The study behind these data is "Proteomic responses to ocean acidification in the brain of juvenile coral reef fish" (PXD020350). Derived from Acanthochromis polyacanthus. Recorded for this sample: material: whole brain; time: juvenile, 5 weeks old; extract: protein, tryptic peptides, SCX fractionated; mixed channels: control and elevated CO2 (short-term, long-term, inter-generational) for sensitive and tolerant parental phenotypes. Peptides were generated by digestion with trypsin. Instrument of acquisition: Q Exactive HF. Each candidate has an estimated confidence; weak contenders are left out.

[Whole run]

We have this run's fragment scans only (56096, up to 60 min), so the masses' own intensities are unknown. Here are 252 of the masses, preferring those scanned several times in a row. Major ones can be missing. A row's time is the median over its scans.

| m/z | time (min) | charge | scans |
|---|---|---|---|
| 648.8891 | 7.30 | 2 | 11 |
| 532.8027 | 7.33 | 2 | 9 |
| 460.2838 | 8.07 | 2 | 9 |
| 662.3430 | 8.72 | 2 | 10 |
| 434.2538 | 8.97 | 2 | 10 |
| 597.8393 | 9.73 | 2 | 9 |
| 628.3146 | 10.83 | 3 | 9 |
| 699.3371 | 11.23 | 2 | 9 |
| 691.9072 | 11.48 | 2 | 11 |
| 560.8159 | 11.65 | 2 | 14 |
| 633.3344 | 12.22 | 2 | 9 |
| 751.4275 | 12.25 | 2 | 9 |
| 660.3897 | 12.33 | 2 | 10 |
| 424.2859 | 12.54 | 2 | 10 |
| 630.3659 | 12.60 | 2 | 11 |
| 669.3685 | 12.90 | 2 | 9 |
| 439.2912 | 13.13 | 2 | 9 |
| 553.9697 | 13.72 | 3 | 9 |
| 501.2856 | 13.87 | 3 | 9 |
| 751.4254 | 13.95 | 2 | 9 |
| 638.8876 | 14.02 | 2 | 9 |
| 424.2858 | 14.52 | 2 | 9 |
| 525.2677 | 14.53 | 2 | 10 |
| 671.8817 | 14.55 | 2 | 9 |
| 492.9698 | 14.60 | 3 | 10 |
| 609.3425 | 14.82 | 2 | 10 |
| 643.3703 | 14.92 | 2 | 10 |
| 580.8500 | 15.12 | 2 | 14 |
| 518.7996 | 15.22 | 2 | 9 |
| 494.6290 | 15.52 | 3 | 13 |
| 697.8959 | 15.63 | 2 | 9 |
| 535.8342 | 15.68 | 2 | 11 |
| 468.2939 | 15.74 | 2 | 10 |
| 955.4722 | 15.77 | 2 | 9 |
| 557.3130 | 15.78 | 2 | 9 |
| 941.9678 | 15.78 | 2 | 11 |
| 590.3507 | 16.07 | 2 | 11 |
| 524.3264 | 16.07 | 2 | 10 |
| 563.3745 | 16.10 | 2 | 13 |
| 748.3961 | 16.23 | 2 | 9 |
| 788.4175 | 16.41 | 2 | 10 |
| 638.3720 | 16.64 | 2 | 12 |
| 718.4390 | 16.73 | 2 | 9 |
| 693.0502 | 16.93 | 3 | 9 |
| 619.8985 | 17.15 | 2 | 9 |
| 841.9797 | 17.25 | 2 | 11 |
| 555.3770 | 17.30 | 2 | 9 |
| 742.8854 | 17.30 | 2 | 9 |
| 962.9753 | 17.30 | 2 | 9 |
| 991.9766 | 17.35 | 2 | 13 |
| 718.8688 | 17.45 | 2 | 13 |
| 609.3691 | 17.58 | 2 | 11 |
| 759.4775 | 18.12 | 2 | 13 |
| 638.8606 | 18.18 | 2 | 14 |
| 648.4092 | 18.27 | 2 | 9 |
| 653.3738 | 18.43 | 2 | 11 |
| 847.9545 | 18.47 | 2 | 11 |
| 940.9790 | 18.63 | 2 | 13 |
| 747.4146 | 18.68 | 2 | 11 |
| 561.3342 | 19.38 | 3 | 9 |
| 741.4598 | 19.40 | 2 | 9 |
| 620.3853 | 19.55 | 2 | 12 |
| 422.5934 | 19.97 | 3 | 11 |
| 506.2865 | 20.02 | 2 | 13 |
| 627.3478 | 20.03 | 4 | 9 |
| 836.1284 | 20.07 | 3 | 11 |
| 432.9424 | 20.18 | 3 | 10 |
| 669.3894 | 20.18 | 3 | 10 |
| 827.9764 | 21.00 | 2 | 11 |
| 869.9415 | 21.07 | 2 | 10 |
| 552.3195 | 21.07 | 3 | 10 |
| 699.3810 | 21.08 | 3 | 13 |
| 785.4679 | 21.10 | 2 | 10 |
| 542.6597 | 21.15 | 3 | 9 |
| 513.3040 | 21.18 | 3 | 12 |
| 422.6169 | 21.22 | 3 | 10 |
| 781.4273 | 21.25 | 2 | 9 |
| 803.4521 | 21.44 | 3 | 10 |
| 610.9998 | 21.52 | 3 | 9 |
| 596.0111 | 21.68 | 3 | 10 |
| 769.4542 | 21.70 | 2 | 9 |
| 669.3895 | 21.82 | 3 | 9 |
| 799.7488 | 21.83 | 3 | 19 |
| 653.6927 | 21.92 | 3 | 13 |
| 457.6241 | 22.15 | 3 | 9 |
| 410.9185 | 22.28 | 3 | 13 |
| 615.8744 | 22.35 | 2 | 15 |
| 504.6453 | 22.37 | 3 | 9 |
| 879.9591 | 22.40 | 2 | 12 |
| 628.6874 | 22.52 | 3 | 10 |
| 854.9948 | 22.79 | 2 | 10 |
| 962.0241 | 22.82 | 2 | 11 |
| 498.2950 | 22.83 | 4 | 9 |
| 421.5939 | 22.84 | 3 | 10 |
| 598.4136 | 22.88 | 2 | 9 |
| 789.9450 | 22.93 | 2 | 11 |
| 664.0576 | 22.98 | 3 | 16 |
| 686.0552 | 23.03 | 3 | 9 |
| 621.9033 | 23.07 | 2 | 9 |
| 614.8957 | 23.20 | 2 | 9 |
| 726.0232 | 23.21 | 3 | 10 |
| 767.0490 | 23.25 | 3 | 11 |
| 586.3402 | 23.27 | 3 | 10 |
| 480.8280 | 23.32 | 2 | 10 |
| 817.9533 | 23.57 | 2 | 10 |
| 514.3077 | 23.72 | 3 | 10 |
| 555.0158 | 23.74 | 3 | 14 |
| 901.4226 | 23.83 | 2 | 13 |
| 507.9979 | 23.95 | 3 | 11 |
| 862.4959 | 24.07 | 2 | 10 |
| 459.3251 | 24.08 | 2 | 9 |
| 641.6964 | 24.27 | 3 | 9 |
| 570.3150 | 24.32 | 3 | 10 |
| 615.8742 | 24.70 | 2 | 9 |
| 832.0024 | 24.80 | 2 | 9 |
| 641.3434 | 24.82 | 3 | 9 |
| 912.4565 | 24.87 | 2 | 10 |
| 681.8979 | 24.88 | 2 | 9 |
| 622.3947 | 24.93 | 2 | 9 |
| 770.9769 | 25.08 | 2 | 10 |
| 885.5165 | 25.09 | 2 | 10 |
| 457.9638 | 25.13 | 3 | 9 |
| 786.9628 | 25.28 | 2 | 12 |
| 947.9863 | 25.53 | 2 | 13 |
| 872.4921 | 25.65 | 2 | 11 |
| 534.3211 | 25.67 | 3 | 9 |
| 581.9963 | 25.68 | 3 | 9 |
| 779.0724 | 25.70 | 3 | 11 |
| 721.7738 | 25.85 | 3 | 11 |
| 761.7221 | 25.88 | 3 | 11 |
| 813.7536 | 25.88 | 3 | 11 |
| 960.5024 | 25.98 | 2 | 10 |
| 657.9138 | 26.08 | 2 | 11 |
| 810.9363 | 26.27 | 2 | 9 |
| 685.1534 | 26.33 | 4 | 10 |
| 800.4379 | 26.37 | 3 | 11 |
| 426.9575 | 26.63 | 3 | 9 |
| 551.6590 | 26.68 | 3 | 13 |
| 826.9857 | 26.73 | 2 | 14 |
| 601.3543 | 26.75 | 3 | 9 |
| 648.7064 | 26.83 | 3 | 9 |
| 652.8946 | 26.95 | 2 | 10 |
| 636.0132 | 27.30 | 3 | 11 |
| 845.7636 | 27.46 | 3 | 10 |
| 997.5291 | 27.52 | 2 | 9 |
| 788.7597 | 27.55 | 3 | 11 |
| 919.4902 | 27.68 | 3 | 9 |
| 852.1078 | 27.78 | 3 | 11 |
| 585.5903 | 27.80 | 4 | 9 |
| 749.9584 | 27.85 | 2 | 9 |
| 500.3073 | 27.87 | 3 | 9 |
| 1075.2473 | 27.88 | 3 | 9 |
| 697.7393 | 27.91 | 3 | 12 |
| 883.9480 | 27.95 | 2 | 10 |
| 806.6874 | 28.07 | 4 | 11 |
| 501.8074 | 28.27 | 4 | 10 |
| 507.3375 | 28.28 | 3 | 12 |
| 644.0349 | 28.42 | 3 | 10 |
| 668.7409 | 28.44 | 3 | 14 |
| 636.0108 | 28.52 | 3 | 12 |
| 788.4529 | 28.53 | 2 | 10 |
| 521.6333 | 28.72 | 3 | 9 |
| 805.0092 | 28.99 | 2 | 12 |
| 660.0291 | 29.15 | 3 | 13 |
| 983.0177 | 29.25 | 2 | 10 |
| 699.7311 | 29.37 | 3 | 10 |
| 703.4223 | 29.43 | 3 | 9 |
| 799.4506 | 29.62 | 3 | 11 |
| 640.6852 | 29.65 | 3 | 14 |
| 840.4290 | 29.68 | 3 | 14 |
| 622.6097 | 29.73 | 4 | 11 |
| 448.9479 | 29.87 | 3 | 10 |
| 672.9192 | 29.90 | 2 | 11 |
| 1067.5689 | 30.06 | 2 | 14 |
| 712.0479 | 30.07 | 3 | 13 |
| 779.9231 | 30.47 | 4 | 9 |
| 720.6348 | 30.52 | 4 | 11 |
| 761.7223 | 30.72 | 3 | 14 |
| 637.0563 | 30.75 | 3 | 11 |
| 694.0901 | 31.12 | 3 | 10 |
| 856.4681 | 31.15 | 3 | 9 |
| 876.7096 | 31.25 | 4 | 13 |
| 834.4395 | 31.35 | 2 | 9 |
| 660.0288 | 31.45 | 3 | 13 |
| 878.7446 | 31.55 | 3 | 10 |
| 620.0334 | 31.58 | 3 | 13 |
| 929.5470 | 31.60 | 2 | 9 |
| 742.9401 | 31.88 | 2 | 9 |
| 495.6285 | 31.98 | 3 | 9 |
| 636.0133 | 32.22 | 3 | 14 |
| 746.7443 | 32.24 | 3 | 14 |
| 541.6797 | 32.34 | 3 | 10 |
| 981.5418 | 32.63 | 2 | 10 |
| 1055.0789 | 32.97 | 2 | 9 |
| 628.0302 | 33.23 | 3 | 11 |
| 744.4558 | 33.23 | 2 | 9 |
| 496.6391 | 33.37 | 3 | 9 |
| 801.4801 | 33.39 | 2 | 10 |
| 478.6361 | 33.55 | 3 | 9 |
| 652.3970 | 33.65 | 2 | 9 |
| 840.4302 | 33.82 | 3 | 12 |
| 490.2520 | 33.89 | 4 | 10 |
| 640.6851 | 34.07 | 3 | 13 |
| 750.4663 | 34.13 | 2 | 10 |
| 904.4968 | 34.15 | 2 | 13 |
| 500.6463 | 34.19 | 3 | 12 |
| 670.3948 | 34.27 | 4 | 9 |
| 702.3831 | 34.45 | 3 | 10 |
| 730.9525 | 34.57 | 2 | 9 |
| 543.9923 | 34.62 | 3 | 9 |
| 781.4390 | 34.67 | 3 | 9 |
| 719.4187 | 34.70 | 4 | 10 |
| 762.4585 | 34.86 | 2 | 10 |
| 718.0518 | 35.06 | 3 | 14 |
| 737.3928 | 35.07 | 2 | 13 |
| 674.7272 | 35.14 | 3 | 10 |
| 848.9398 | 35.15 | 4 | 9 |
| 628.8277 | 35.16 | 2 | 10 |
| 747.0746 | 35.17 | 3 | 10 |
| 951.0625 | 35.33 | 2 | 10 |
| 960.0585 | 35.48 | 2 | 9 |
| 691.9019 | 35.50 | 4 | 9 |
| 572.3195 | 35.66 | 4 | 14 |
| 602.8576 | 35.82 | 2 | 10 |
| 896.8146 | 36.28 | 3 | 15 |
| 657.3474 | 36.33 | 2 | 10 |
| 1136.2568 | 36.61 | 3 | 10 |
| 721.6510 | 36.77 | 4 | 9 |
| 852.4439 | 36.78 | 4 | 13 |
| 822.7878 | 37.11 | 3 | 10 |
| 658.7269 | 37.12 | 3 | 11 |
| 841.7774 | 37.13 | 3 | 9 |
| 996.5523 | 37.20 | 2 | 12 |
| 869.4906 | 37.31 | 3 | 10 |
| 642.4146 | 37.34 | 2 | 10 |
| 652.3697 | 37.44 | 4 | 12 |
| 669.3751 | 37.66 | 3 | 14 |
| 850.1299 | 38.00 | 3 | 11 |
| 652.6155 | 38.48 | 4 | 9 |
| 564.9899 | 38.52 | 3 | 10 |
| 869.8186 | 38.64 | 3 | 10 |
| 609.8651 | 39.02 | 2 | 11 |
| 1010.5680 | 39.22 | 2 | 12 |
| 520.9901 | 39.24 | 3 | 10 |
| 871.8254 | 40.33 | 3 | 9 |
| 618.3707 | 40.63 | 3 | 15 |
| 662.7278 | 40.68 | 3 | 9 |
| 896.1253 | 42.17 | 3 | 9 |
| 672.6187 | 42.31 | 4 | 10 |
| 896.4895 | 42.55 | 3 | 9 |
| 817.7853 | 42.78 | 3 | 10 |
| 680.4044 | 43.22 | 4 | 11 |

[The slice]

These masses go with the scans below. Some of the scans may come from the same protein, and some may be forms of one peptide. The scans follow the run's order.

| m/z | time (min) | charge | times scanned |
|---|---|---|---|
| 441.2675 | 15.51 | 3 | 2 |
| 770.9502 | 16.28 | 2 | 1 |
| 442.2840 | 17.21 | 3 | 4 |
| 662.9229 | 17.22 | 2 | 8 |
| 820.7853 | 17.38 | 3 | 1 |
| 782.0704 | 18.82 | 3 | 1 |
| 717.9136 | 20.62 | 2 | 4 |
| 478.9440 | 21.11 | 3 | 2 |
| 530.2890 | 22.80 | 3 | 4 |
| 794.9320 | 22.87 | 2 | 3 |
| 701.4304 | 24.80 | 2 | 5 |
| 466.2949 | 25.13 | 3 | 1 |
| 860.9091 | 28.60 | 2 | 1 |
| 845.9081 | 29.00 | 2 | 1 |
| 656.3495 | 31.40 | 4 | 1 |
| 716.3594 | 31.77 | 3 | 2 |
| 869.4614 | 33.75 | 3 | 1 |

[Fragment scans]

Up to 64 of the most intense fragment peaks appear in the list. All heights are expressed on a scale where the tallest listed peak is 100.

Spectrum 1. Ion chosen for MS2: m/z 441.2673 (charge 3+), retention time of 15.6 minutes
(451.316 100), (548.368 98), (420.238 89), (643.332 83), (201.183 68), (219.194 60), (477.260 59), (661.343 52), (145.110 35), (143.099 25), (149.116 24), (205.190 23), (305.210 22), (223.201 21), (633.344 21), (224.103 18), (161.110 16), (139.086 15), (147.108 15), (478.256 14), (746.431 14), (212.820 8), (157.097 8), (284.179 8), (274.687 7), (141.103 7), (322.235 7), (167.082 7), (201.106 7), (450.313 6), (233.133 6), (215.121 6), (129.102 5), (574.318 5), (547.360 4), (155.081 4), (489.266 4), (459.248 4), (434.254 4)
Suggested sequence: no reliable match

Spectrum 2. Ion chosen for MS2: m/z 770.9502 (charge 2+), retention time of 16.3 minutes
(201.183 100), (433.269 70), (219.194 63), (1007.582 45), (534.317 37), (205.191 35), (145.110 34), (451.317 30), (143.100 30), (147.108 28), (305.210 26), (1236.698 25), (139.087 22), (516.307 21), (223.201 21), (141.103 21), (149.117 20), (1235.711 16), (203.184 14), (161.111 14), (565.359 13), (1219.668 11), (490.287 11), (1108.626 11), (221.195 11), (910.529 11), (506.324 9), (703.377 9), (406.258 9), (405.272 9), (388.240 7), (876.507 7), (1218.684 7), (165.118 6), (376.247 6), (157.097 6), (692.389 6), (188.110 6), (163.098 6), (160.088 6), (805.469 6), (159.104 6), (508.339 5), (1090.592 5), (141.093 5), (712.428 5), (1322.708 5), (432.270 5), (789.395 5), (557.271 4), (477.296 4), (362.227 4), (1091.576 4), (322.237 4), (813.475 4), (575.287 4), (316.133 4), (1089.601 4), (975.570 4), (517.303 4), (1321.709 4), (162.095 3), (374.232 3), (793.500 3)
Suggested sequence: [+304.2054]-QTPPTFNK[+304.2054] (prob. 99%)
Source protein: V-type proton ATPase subunit a (A0A3Q1FTF3)
Peak assignments:
305.210 whole tag
405.272 a1
433.269 b1
451.317 y1
506.324 a2
516.307 b2-H2O
534.317 b2
557.271 internal PPTFN
565.359 y2
712.428 y3
813.475 y4
910.529 y5
1007.582 y6
1108.626 y7
Probably mixed in: [+304.2054]-TATNLAVNK[+304.2054] (2+, m/z 770.47): b2 477.296, b4 692.389, b5 805.469, b6 876.507, b7 975.570

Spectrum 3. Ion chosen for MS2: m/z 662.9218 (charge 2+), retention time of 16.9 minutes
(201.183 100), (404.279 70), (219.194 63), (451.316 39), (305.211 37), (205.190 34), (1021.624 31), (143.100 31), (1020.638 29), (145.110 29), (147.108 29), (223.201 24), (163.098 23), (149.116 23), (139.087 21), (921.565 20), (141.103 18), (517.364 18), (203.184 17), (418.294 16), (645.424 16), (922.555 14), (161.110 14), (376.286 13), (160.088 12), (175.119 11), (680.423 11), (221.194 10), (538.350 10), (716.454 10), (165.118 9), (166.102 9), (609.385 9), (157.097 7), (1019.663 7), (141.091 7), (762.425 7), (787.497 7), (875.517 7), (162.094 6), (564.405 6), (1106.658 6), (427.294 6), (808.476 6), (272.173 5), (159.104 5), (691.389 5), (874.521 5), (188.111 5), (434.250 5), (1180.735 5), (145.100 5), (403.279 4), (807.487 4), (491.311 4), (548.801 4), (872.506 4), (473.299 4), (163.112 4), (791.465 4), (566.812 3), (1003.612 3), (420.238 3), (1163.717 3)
Suggested sequence: [+304.2054]-VLQAASK[+304.2054] (prob. 99%)
Source protein: V-type proton ATPase subunit a (A0A3Q1FTF3)
Peak assignments:
305.211 whole tag
376.286 a1
404.279 b1
451.316 y1
517.364 b2
538.350 y2
609.385 y3
645.424 b3
680.423 y4
716.454 b4
787.497 b5
808.476 y5
874.521 b6
921.565 y6

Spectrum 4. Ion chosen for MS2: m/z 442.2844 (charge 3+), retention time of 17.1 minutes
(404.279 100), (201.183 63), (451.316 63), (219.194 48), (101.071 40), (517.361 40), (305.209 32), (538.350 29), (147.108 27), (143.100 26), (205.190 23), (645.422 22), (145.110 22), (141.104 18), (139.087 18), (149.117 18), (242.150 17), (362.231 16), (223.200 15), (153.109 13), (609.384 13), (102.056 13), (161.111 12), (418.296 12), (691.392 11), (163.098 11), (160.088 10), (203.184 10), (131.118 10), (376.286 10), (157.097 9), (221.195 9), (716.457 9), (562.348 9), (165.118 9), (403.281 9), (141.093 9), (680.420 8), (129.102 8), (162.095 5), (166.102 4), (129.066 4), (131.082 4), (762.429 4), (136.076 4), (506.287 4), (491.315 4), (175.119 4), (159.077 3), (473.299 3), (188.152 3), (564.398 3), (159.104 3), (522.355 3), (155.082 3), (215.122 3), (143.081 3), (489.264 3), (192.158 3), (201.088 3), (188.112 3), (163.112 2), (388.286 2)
Same neutral mass as scan 3, at another charge and at about the same time. The peaks in common include that scan's b1, b2, b3, b4, y1, y2, y3 and y4.
Suggested sequence: [+304.2054]-VLQAASK[+304.2054] (prob. 99%)
Source protein: V-type proton ATPase subunit a (A0A3Q1FTF3)
Peak assignments:
101.071 imm Q
305.209 whole tag
376.286 a1
404.279 b1
451.316 y1
517.361 b2
538.350 y2
609.384 y3
645.422 b3
680.420 y4
716.457 b4

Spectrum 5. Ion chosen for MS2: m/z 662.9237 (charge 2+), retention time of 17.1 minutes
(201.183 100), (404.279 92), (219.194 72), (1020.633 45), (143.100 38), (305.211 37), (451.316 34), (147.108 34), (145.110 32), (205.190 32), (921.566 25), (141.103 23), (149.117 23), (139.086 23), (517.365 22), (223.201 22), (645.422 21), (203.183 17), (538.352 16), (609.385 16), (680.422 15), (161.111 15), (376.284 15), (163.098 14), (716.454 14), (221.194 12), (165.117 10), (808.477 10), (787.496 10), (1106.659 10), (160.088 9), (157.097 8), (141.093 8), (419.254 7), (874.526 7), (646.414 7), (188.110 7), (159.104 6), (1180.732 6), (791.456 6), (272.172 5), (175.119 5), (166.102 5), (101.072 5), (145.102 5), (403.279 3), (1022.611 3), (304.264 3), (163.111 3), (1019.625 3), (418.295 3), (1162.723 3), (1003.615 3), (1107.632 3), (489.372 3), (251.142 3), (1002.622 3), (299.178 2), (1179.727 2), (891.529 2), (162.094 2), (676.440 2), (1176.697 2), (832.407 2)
The same neutral mass as scan 4, in a different charge state and at about the same time. The peaks in common include that scan's b1, b2, b3, b4, y1, y2, y3 and y4.
Suggested sequence: [+304.2054]-VLQAASK[+304.2054] (prob. 99%)
Source protein: V-type proton ATPase subunit a (A0A3Q1FTF3)
Peak assignments:
101.072 imm Q
305.211 whole tag
376.284 a1
404.279 b1
451.316 y1
489.372 a2
517.365 b2
538.352 y2
609.385 y3
645.422 b3
680.422 y4
716.454 b4
787.496 b5
791.456 y5-NH3
808.477 y5
874.526 b6
921.566 y6

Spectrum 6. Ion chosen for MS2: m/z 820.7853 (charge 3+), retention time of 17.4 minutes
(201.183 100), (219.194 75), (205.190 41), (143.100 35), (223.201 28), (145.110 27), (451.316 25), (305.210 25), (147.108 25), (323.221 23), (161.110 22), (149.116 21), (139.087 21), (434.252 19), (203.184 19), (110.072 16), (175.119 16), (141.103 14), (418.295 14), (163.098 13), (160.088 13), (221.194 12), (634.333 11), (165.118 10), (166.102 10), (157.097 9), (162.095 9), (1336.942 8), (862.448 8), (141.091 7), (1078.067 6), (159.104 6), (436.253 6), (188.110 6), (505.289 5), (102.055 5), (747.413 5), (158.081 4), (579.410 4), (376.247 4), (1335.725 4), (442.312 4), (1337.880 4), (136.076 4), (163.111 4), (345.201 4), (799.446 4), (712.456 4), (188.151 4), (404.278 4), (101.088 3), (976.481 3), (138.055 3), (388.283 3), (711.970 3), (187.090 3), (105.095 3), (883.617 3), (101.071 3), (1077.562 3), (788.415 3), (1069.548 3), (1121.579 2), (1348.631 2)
Suggested sequence: [+304.2054]-EAELDNNEELDK[+304.2054]K[+304.2054] picked at isotope +1 (prob. 90%)
Source protein: Lissencephaly-1 homolog (PAFAH1B1, A0A3Q1EZY8)
Peak assignments:
102.055 imm E
305.210 whole tag
434.252 b1
442.312 y2^2
451.316 y1
505.289 b2
634.333 b3
747.413 b4
799.446 y8^2
862.448 b5
883.617 y2
976.481 b6
1348.631 b9

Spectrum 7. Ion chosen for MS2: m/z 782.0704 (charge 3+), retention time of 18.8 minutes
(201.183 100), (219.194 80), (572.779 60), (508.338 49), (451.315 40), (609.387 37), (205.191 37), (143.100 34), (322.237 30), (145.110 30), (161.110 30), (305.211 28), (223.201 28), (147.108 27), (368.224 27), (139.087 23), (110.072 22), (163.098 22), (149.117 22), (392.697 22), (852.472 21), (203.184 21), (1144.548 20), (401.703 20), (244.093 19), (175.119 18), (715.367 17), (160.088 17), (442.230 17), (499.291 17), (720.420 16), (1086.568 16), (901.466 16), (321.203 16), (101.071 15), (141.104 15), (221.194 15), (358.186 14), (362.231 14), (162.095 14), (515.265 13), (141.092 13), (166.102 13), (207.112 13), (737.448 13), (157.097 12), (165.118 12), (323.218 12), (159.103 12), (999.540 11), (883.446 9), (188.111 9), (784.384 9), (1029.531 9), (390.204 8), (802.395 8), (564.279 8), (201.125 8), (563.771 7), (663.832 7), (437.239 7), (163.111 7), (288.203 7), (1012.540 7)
Suggested sequence: [+304.2054]-GHTDSVQDISFDQTGK[+304.2054] picked at isotope +1 (prob. 99%)
Source protein: Lissencephaly-1 homolog (PAFAH1B1, A0A3Q1EZY8)
Peak assignments:
101.071 imm Q
110.072 imm H
305.211 whole tag
358.186 b4^2
362.231 b1
392.697 b5-H2O^2
401.703 b5^2
442.230 b6-H2O^2
451.315 y1
499.291 b2
508.338 y2
515.265 b7^2
563.771 b8-H2O^2
572.779 b8^2
609.387 y3
663.832 b10-H2O^2
715.367 b4
720.420 y4-NH3
737.448 y4
784.384 b5-H2O
802.395 b5
852.472 y5
883.446 b6-H2O
901.466 b6
999.540 y6
1029.531 b7
1086.568 y7
1144.548 b8

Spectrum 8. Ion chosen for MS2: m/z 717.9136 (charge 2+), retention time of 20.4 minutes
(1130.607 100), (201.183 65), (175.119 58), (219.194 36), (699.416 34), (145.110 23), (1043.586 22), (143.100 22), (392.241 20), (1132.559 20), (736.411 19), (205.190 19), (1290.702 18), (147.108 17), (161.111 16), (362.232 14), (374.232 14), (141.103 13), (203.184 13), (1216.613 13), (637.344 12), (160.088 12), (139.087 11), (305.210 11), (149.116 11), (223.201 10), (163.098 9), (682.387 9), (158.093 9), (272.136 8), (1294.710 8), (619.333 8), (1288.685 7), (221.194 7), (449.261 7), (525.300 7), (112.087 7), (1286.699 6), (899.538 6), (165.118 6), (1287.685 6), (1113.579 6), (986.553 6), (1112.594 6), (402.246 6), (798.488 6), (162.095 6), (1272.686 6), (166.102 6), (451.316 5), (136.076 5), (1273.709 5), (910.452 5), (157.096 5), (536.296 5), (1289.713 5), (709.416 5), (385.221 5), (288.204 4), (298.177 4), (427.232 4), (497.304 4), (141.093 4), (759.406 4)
Suggested sequence: [+304.2054]-SGSTVPSILNR (prob. 99%)
Source protein: V-type proton ATPase subunit a (A0A3Q1FTF3)
Peak assignments:
112.087 imm R-NH3
158.093 y1-NH3
175.119 y1
272.136 y2-NH3
298.177 internal TVP
305.210 whole tag
385.221 y3-NH3
392.241 b1
402.246 y3
449.261 b2
525.300 internal PSILN
536.296 b3
619.333 b4-H2O
637.344 b4
682.387 y6-NH3
699.416 y6
736.411 b5
798.488 y7
899.538 y8
986.553 y9
1043.586 y10

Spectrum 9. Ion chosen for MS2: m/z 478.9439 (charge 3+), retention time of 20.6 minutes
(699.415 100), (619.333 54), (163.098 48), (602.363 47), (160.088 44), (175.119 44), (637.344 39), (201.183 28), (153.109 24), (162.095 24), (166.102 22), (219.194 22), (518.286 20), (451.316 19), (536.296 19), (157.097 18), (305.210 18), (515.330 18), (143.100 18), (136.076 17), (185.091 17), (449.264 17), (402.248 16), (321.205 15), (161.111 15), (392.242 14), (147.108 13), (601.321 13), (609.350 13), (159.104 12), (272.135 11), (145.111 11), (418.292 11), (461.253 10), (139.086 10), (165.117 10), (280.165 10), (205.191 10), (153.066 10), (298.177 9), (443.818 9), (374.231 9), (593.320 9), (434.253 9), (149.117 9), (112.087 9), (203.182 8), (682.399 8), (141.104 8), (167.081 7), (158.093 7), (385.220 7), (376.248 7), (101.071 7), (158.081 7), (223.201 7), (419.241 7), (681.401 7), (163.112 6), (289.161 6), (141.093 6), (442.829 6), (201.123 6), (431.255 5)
Same neutral mass as scan 8, in a different charge state and at about the same time. Recurring here: scan 8's b1, b2, b3, b4, y1, y3 and y6.
Suggested sequence: [+304.2054]-SGSTVPSILNR (prob. 99%)
Source protein: V-type proton ATPase subunit a (A0A3Q1FTF3)
Peak assignments:
112.087 imm R-NH3
157.097 internal PS-CO
158.093 y1-NH3
167.081 internal PS-H2O
175.119 y1
185.091 internal PS
201.123 internal TV
272.135 y2-NH3
280.165 internal TVP-H2O
289.161 y2
298.177 internal TVP
305.210 whole tag
385.220 y3-NH3
392.242 b1
402.248 y3
431.255 b2-H2O
449.264 b2
515.330 y4
518.286 b3-H2O
536.296 b3
602.363 y5
609.350 a4
619.333 b4-H2O
637.344 b4
681.401 y6-H2O
682.399 y6-NH3
699.415 y6

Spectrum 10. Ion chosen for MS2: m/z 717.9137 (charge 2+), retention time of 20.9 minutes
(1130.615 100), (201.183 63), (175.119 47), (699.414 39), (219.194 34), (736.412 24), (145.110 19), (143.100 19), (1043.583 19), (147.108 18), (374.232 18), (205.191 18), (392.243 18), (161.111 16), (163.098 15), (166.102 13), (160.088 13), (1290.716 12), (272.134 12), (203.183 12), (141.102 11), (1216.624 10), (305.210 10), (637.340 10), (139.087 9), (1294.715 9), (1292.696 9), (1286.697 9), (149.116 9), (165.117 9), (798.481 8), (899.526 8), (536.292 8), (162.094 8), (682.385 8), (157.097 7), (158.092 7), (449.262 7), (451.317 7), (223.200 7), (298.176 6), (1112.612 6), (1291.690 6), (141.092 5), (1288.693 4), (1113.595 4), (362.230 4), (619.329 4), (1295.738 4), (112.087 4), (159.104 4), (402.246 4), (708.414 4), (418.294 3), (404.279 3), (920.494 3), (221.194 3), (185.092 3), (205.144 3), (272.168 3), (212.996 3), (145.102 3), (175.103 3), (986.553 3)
Same precursor as scan 8 and at about the same time. The peaks in common include that scan's b5, y1, y3, y6, y7, y8, y9 and y10.
Suggested sequence: [+304.2054]-SGSTVPSILNR (prob. 99%)
Source protein: V-type proton ATPase subunit a (A0A3Q1FTF3)
Peak assignments:
112.087 imm R-NH3
158.092 y1-NH3
175.119 y1
272.134 y2-NH3
298.176 internal TVP
305.210 whole tag
392.243 b1
402.246 y3
449.262 b2
536.292 b3
619.329 b4-H2O
637.340 b4
682.385 y6-NH3
699.414 y6
708.414 a5
736.412 b5
798.481 y7
899.526 y8
920.494 b7
986.553 y9
1043.583 y10

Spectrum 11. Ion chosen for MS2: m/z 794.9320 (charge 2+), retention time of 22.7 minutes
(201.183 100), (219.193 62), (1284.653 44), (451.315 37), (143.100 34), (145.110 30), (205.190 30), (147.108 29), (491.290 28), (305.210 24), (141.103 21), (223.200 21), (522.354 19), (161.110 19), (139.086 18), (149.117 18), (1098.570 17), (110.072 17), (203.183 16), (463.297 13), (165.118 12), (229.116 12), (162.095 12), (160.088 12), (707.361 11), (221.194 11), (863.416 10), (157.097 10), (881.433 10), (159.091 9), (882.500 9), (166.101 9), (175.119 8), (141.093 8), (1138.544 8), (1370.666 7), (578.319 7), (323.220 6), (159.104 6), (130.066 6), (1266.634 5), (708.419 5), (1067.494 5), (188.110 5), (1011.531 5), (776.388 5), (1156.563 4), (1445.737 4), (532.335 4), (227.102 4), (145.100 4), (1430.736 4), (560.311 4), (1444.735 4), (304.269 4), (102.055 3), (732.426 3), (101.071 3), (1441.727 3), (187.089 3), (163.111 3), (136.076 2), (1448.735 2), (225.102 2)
Suggested sequence: [+304.2054]-WSESSWAK[+304.2054] (prob. 99%)
Source protein: Large ribosomal subunit protein eL14 (A0A3Q1FTW6)
Peak assignments:
102.055 imm E
159.091 imm W
305.210 whole tag
451.315 y1
463.297 a1
491.290 b1
522.354 y2
560.311 b2-H2O
578.319 b2
707.361 b3
776.388 b4-H2O
863.416 b5-H2O
881.433 b5
882.500 y5
1011.531 y6
1067.494 b6
1098.570 y7
1138.544 b7

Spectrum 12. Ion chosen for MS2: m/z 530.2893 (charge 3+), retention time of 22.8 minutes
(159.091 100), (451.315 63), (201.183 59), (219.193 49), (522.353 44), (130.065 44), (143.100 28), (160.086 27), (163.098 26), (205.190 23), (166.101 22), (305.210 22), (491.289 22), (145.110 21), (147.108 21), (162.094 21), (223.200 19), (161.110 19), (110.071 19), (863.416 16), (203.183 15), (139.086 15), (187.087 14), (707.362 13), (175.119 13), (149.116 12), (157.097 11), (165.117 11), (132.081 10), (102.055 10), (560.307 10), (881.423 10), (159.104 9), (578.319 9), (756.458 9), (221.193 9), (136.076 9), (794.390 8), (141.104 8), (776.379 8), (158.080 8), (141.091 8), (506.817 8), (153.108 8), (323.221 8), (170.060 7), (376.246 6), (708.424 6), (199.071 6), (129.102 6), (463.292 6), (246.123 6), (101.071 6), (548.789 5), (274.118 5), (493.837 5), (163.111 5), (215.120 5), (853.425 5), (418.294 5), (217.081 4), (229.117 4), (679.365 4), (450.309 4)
Same neutral mass as scan 11, at another charge and at about the same time. Recurring here: that scan's b1, b2, b3, b5, y1 and y2.
Suggested sequence: [+304.2054]-WSESSWAK[+304.2054] (prob. 99%)
Source protein: Large ribosomal subunit protein eL14 (A0A3Q1FTW6)
Peak assignments:
102.055 imm E
159.091 imm W
305.210 whole tag
451.315 y1
463.292 a1
491.289 b1
522.353 y2
560.307 b2-H2O
578.319 b2
679.365 a3
707.362 b3
708.424 y3
776.379 b4-H2O
794.390 b4
853.425 a5
863.416 b5-H2O
881.423 b5

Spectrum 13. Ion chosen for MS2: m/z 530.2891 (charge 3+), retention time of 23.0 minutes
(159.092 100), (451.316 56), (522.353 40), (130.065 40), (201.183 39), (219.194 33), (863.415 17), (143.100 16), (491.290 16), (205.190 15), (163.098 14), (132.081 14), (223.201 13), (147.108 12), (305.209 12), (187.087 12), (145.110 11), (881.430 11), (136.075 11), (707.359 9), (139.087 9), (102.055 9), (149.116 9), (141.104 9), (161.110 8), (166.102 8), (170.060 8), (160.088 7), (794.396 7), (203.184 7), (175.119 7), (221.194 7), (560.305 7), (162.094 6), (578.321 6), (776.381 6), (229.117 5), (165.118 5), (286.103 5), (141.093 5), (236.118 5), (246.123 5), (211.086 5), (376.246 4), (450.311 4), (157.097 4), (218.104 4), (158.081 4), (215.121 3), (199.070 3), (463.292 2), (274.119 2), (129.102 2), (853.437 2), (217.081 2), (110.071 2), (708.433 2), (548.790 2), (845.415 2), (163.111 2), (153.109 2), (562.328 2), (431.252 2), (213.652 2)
Same precursor as scan 12 and at about the same time. The peaks in common include scan 12's b1, b2, b3, b4, b5, y1, y2 and y3.
Suggested sequence: [+304.2054]-WSESSWAK[+304.2054] (prob. 99%)
Source protein: Large ribosomal subunit protein eL14 (A0A3Q1FTW6)
Peak assignments:
102.055 imm E
159.092 imm W
199.070 internal SE-H2O
217.081 internal SE
246.123 internal SW-CO
274.119 internal SW
305.209 whole tag
451.316 y1
463.292 a1
491.290 b1
522.353 y2
560.305 b2-H2O
578.321 b2
707.359 b3
708.433 y3
776.381 b4-H2O
794.396 b4
853.437 a5
863.415 b5-H2O
881.430 b5

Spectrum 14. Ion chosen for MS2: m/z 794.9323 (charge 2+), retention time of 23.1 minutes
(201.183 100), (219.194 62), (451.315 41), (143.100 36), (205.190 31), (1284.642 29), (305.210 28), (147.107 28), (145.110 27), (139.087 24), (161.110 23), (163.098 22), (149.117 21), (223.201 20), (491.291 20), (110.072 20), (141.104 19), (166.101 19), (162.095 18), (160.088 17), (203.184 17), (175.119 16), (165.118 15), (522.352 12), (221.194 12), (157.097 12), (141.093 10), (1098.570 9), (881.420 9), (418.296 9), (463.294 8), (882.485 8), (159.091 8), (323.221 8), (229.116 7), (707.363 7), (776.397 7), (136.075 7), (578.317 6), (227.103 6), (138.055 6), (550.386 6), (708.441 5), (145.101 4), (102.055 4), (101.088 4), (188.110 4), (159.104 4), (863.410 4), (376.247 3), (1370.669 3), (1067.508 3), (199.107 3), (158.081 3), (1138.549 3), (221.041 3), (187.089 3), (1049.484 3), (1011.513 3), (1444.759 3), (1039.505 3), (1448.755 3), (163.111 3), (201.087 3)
Same precursor as scan 11 and at about the same time. The peaks in common include that scan's b3, b5, b6, b7, y1, y2, y5 and y7.
Suggested sequence: [+304.2054]-WSESSWAK[+304.2054] (prob. 99%)
Source protein: Large ribosomal subunit protein eL14 (A0A3Q1FTW6)
Peak assignments:
102.055 imm E
159.091 imm W
305.210 whole tag
451.315 y1
463.294 a1
491.291 b1
522.352 y2
578.317 b2
707.363 b3
708.441 y3
776.397 b4-H2O
863.410 b5-H2O
881.420 b5
882.485 y5
1039.505 a6
1049.484 b6-H2O
1067.508 b6
1098.570 y7
1138.549 b7

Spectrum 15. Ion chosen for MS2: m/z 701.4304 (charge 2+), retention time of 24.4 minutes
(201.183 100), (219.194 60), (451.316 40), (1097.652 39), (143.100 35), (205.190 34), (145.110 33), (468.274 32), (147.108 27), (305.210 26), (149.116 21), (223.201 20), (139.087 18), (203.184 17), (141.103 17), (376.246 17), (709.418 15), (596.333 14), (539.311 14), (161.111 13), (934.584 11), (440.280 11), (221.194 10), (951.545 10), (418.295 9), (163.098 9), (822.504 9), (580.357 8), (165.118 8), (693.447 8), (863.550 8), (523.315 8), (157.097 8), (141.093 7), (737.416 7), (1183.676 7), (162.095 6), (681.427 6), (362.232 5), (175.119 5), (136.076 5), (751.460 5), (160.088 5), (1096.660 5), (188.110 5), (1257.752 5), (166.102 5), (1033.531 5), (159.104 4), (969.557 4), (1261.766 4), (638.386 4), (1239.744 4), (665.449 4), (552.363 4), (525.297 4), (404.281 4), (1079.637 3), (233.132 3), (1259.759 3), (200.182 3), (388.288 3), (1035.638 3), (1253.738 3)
Suggested sequence: [+304.2054]-YAGLLEK[+304.2054] (prob. 75%)
Source protein: Lissencephaly-1 homolog (PAFAH1B1, A0A3Q1EZY8), if the peptide is right
Peak assignments:
136.076 imm Y
305.210 whole tag
440.280 a1
451.316 y1
468.274 b1
539.311 b2
580.357 y2
596.333 b3
681.427 a4
693.447 y3
709.418 b4
822.504 b5
863.550 y5
934.584 y6
951.545 b6

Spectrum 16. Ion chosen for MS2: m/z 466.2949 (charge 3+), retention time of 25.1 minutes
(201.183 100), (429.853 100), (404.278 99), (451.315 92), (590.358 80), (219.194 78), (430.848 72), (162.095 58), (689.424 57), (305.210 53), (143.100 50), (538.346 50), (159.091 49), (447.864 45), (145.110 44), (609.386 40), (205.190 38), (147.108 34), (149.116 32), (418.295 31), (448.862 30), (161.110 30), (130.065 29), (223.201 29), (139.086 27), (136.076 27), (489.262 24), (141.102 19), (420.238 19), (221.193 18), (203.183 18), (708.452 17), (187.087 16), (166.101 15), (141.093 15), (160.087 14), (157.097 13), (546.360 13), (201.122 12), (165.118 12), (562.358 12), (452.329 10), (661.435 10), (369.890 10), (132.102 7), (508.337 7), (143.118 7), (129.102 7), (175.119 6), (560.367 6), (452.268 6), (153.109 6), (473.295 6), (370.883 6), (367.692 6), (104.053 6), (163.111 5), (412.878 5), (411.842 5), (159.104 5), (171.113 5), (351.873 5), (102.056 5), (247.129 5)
Suggested sequence: [+304.2054]-VWVVASK[+304.2054] (prob. 99%)
Source protein: Lissencephaly-1 homolog (PAFAH1B1, A0A3Q1EZY8)
Peak assignments:
159.091 imm W
305.210 whole tag
404.278 b1
451.315 y1
538.346 y2
562.358 a2
590.358 b2
609.386 y3
661.435 a3
689.424 b3
708.452 y4

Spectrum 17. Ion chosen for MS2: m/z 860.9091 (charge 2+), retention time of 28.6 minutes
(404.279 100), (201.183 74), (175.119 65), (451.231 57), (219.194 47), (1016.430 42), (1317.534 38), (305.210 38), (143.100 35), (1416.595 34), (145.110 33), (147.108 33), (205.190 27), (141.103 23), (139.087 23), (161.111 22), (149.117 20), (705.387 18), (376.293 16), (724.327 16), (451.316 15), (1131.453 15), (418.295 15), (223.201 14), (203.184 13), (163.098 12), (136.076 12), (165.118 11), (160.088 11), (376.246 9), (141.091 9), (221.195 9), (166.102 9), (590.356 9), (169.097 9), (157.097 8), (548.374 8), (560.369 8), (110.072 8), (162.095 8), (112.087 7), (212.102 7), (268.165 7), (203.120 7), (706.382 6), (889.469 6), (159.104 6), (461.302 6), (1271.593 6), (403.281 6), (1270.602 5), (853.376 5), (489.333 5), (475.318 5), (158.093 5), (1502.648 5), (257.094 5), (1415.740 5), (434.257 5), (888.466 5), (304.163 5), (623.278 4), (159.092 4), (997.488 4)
Suggested sequence: [+304.2054]-VWDYETGDFER (prob. 99%)
Source protein: Lissencephaly-1 homolog (PAFAH1B1, A0A3Q1EZY8)
Peak assignments:
112.087 imm R-NH3
136.076 imm Y
158.093 y1-NH3
159.092 imm W
175.119 y1
304.163 y2
305.210 whole tag
376.293 a1
404.279 b1
451.231 y3
590.356 b2
623.278 y5
705.387 b3
724.327 y6
853.376 y7
997.488 b5
1016.430 y8
1131.453 y9
1270.602 b8
1317.534 y10

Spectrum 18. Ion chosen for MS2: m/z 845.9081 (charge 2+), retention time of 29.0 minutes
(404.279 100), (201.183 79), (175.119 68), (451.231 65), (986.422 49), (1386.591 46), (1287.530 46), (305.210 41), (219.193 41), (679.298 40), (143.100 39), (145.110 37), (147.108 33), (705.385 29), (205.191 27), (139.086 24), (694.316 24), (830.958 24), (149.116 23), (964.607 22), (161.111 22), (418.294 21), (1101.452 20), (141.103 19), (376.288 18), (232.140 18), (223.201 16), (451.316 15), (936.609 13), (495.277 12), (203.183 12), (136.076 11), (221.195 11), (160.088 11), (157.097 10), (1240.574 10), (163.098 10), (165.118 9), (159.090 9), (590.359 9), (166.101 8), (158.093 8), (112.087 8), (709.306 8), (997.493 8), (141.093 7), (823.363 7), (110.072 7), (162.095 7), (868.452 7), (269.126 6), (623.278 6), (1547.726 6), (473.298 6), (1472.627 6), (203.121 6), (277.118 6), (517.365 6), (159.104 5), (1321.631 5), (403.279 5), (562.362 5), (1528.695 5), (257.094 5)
Suggested sequence: [+304.2054]-VWDYEAGDFER (prob. 90%)
Source protein: a variant or close relative of Lissencephaly-1 homolog (PAFAH1B1, A0A3Q1EZY8)
Peak assignments:
112.087 imm R-NH3
136.076 imm Y
158.093 y1-NH3
159.090 imm W
175.119 y1
376.288 a1
404.279 b1
451.231 y3
562.362 a2
590.359 b2
623.278 y5
694.316 y6
705.385 b3
823.363 y7
868.452 b4
986.422 y8
997.493 b5
1101.452 y9
1240.574 b8
1287.530 y10

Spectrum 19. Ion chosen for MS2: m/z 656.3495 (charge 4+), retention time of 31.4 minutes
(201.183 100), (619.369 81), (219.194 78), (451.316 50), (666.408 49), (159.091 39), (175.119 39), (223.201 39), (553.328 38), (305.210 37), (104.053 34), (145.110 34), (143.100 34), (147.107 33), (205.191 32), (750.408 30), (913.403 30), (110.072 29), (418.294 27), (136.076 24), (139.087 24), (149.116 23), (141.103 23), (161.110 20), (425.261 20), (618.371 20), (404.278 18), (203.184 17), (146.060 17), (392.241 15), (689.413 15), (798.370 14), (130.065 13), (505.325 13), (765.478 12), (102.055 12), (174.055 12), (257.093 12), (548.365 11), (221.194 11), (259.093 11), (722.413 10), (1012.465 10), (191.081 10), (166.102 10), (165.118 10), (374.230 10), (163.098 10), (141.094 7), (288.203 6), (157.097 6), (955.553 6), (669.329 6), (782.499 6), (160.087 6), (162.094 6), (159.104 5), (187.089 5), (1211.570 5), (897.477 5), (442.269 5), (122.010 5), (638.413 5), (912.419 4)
Suggested sequence: [+304.2054]-SLNMFGSGWSVRPM[+15.9949]FGPK[+304.2054] (prob. 90%)
Source protein: V-type proton ATPase subunit a (A0A3Q1FTF3)
Peak assignments:
104.053 imm M
159.091 imm W
305.210 whole tag
392.241 b1
451.316 y1
505.325 b2
548.365 y2
619.369 b3
722.413 a4
750.408 b4
897.477 b5

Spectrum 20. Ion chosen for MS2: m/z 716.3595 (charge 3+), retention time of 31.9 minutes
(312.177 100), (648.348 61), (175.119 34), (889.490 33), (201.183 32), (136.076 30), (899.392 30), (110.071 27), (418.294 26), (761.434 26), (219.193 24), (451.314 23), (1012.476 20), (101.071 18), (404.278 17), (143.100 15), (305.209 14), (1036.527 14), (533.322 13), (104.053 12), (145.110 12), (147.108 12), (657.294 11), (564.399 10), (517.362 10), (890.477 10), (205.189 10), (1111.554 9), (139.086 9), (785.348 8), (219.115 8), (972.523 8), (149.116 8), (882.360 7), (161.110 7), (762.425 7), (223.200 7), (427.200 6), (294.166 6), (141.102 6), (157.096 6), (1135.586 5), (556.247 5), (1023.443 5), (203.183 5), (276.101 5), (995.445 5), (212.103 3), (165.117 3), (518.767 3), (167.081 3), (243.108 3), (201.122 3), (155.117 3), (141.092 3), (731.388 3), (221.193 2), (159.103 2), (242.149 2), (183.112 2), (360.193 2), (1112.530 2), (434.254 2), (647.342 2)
Suggested sequence: [+304.2054]-IDDLQM[+15.9949]VLNQTEDHR (prob. 99%)
Source protein: V-type proton ATPase subunit a (A0A3Q1FTF3)
Peak assignments:
101.071 imm Q
104.053 imm M
110.071 imm H
175.119 y1
242.149 internal LQ
243.108 internal NQ
276.101 internal QM[+15.9949]
294.166 y2-H2O
305.209 whole tag
312.177 y2
360.193 internal M[+15.9949]VL
418.294 b1
427.200 y3
533.322 b2
556.247 y4
648.348 b3
657.294 y5
761.434 b4
785.348 y6
882.360 y7-NH3
889.490 b5
899.392 y7
972.523 b6-CH4SO
995.445 y8-NH3
1012.476 y8
1036.527 b6
1111.554 y9
1135.586 b7

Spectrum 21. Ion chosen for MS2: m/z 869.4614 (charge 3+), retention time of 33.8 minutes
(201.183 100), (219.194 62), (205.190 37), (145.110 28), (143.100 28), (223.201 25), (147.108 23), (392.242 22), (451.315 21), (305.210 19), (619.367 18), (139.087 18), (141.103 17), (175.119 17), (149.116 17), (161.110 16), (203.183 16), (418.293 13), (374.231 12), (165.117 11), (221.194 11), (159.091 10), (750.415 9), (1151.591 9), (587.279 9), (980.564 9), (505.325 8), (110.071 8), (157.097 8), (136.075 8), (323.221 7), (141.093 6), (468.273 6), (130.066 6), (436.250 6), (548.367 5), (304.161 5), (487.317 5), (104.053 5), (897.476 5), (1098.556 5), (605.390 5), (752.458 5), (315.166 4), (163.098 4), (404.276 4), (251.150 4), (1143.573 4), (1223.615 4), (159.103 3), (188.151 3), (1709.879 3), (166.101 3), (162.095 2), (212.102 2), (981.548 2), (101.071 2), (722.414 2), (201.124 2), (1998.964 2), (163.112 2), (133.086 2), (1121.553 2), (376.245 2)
Against scan 19, the neutral mass is about 16.01 Da lighter. Recurring here: that scan's b1, b2, b3, b4, b5, y1 and y2.
Suggested sequence: [+304.2054]-SLNMFGSGWSVRPMFGPK[+304.2054] (prob. 99%)
Source protein: V-type proton ATPase subunit a (A0A3Q1FTF3)
Peak assignments:
104.053 imm M
159.091 imm W
305.210 whole tag
392.242 b1
451.315 y1
487.317 b2-H2O
505.325 b2
548.367 y2
605.390 y3
619.367 b3
722.414 a4
750.415 b4
752.458 y4
897.476 b5
1098.556 b8

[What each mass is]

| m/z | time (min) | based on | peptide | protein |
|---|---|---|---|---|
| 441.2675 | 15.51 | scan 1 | unknown | - |
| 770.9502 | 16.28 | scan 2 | [+304.2054]-QTPPTFNK[+304.2054] | V-type proton ATPase subunit a (A0A3Q1FTF3) |
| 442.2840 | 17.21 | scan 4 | [+304.2054]-VLQAASK[+304.2054] | V-type proton ATPase subunit a (A0A3Q1FTF3) |
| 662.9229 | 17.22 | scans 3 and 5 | [+304.2054]-VLQAASK[+304.2054] | V-type proton ATPase subunit a (A0A3Q1FTF3) |
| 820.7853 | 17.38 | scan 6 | [+304.2054]-EAELDNNEELDK[+304.2054]K[+304.2054] picked at isotope +1 | PAFAH1B1 |
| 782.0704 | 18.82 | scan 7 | [+304.2054]-GHTDSVQDISFDQTGK[+304.2054] picked at isotope +1 | PAFAH1B1 |
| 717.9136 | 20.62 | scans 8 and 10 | [+304.2054]-SGSTVPSILNR | V-type proton ATPase subunit a (A0A3Q1FTF3) |
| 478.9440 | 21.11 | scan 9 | [+304.2054]-SGSTVPSILNR | V-type proton ATPase subunit a (A0A3Q1FTF3) |
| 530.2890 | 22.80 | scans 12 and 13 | [+304.2054]-WSESSWAK[+304.2054] | Large ribosomal subunit protein eL14 (A0A3Q1FTW6) |
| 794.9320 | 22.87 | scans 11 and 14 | [+304.2054]-WSESSWAK[+304.2054] | Large ribosomal subunit protein eL14 (A0A3Q1FTW6) |
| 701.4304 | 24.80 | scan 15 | [+304.2054]-YAGLLEK[+304.2054] (uncertain) | PAFAH1B1, if the peptide is right |
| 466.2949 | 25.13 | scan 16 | [+304.2054]-VWVVASK[+304.2054] | PAFAH1B1 |
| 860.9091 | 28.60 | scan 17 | [+304.2054]-VWDYETGDFER | PAFAH1B1 |
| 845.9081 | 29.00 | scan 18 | [+304.2054]-VWDYEAGDFER | a variant or close relative of PAFAH1B1 |
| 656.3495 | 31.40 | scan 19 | [+304.2054]-SLNMFGSGWSVRPM[+15.9949]FGPK[+304.2054] | V-type proton ATPase subunit a (A0A3Q1FTF3) |
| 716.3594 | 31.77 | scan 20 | [+304.2054]-IDDLQM[+15.9949]VLNQTEDHR | V-type proton ATPase subunit a (A0A3Q1FTF3) |
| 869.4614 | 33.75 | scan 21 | [+304.2054]-SLNMFGSGWSVRPMFGPK[+304.2054] | V-type proton ATPase subunit a (A0A3Q1FTF3) |

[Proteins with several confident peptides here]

- Scans 2, 3, 4, 5, 8, 9, 10, 19, 20 and 21: 5 peptides of V-type proton ATPase subunit a (A0A3Q1FTF3). These scans cover residues 255-269, 272-278, 334-344, 349-356 and 461-478 of its 824 residues.
- Scans 6, 7, 16, 17 and 18: 5 peptides of Lissencephaly-1 homolog (PAFAH1B1, A0A3Q1EZY8) or of its close relatives. Scan 15 may belong here too.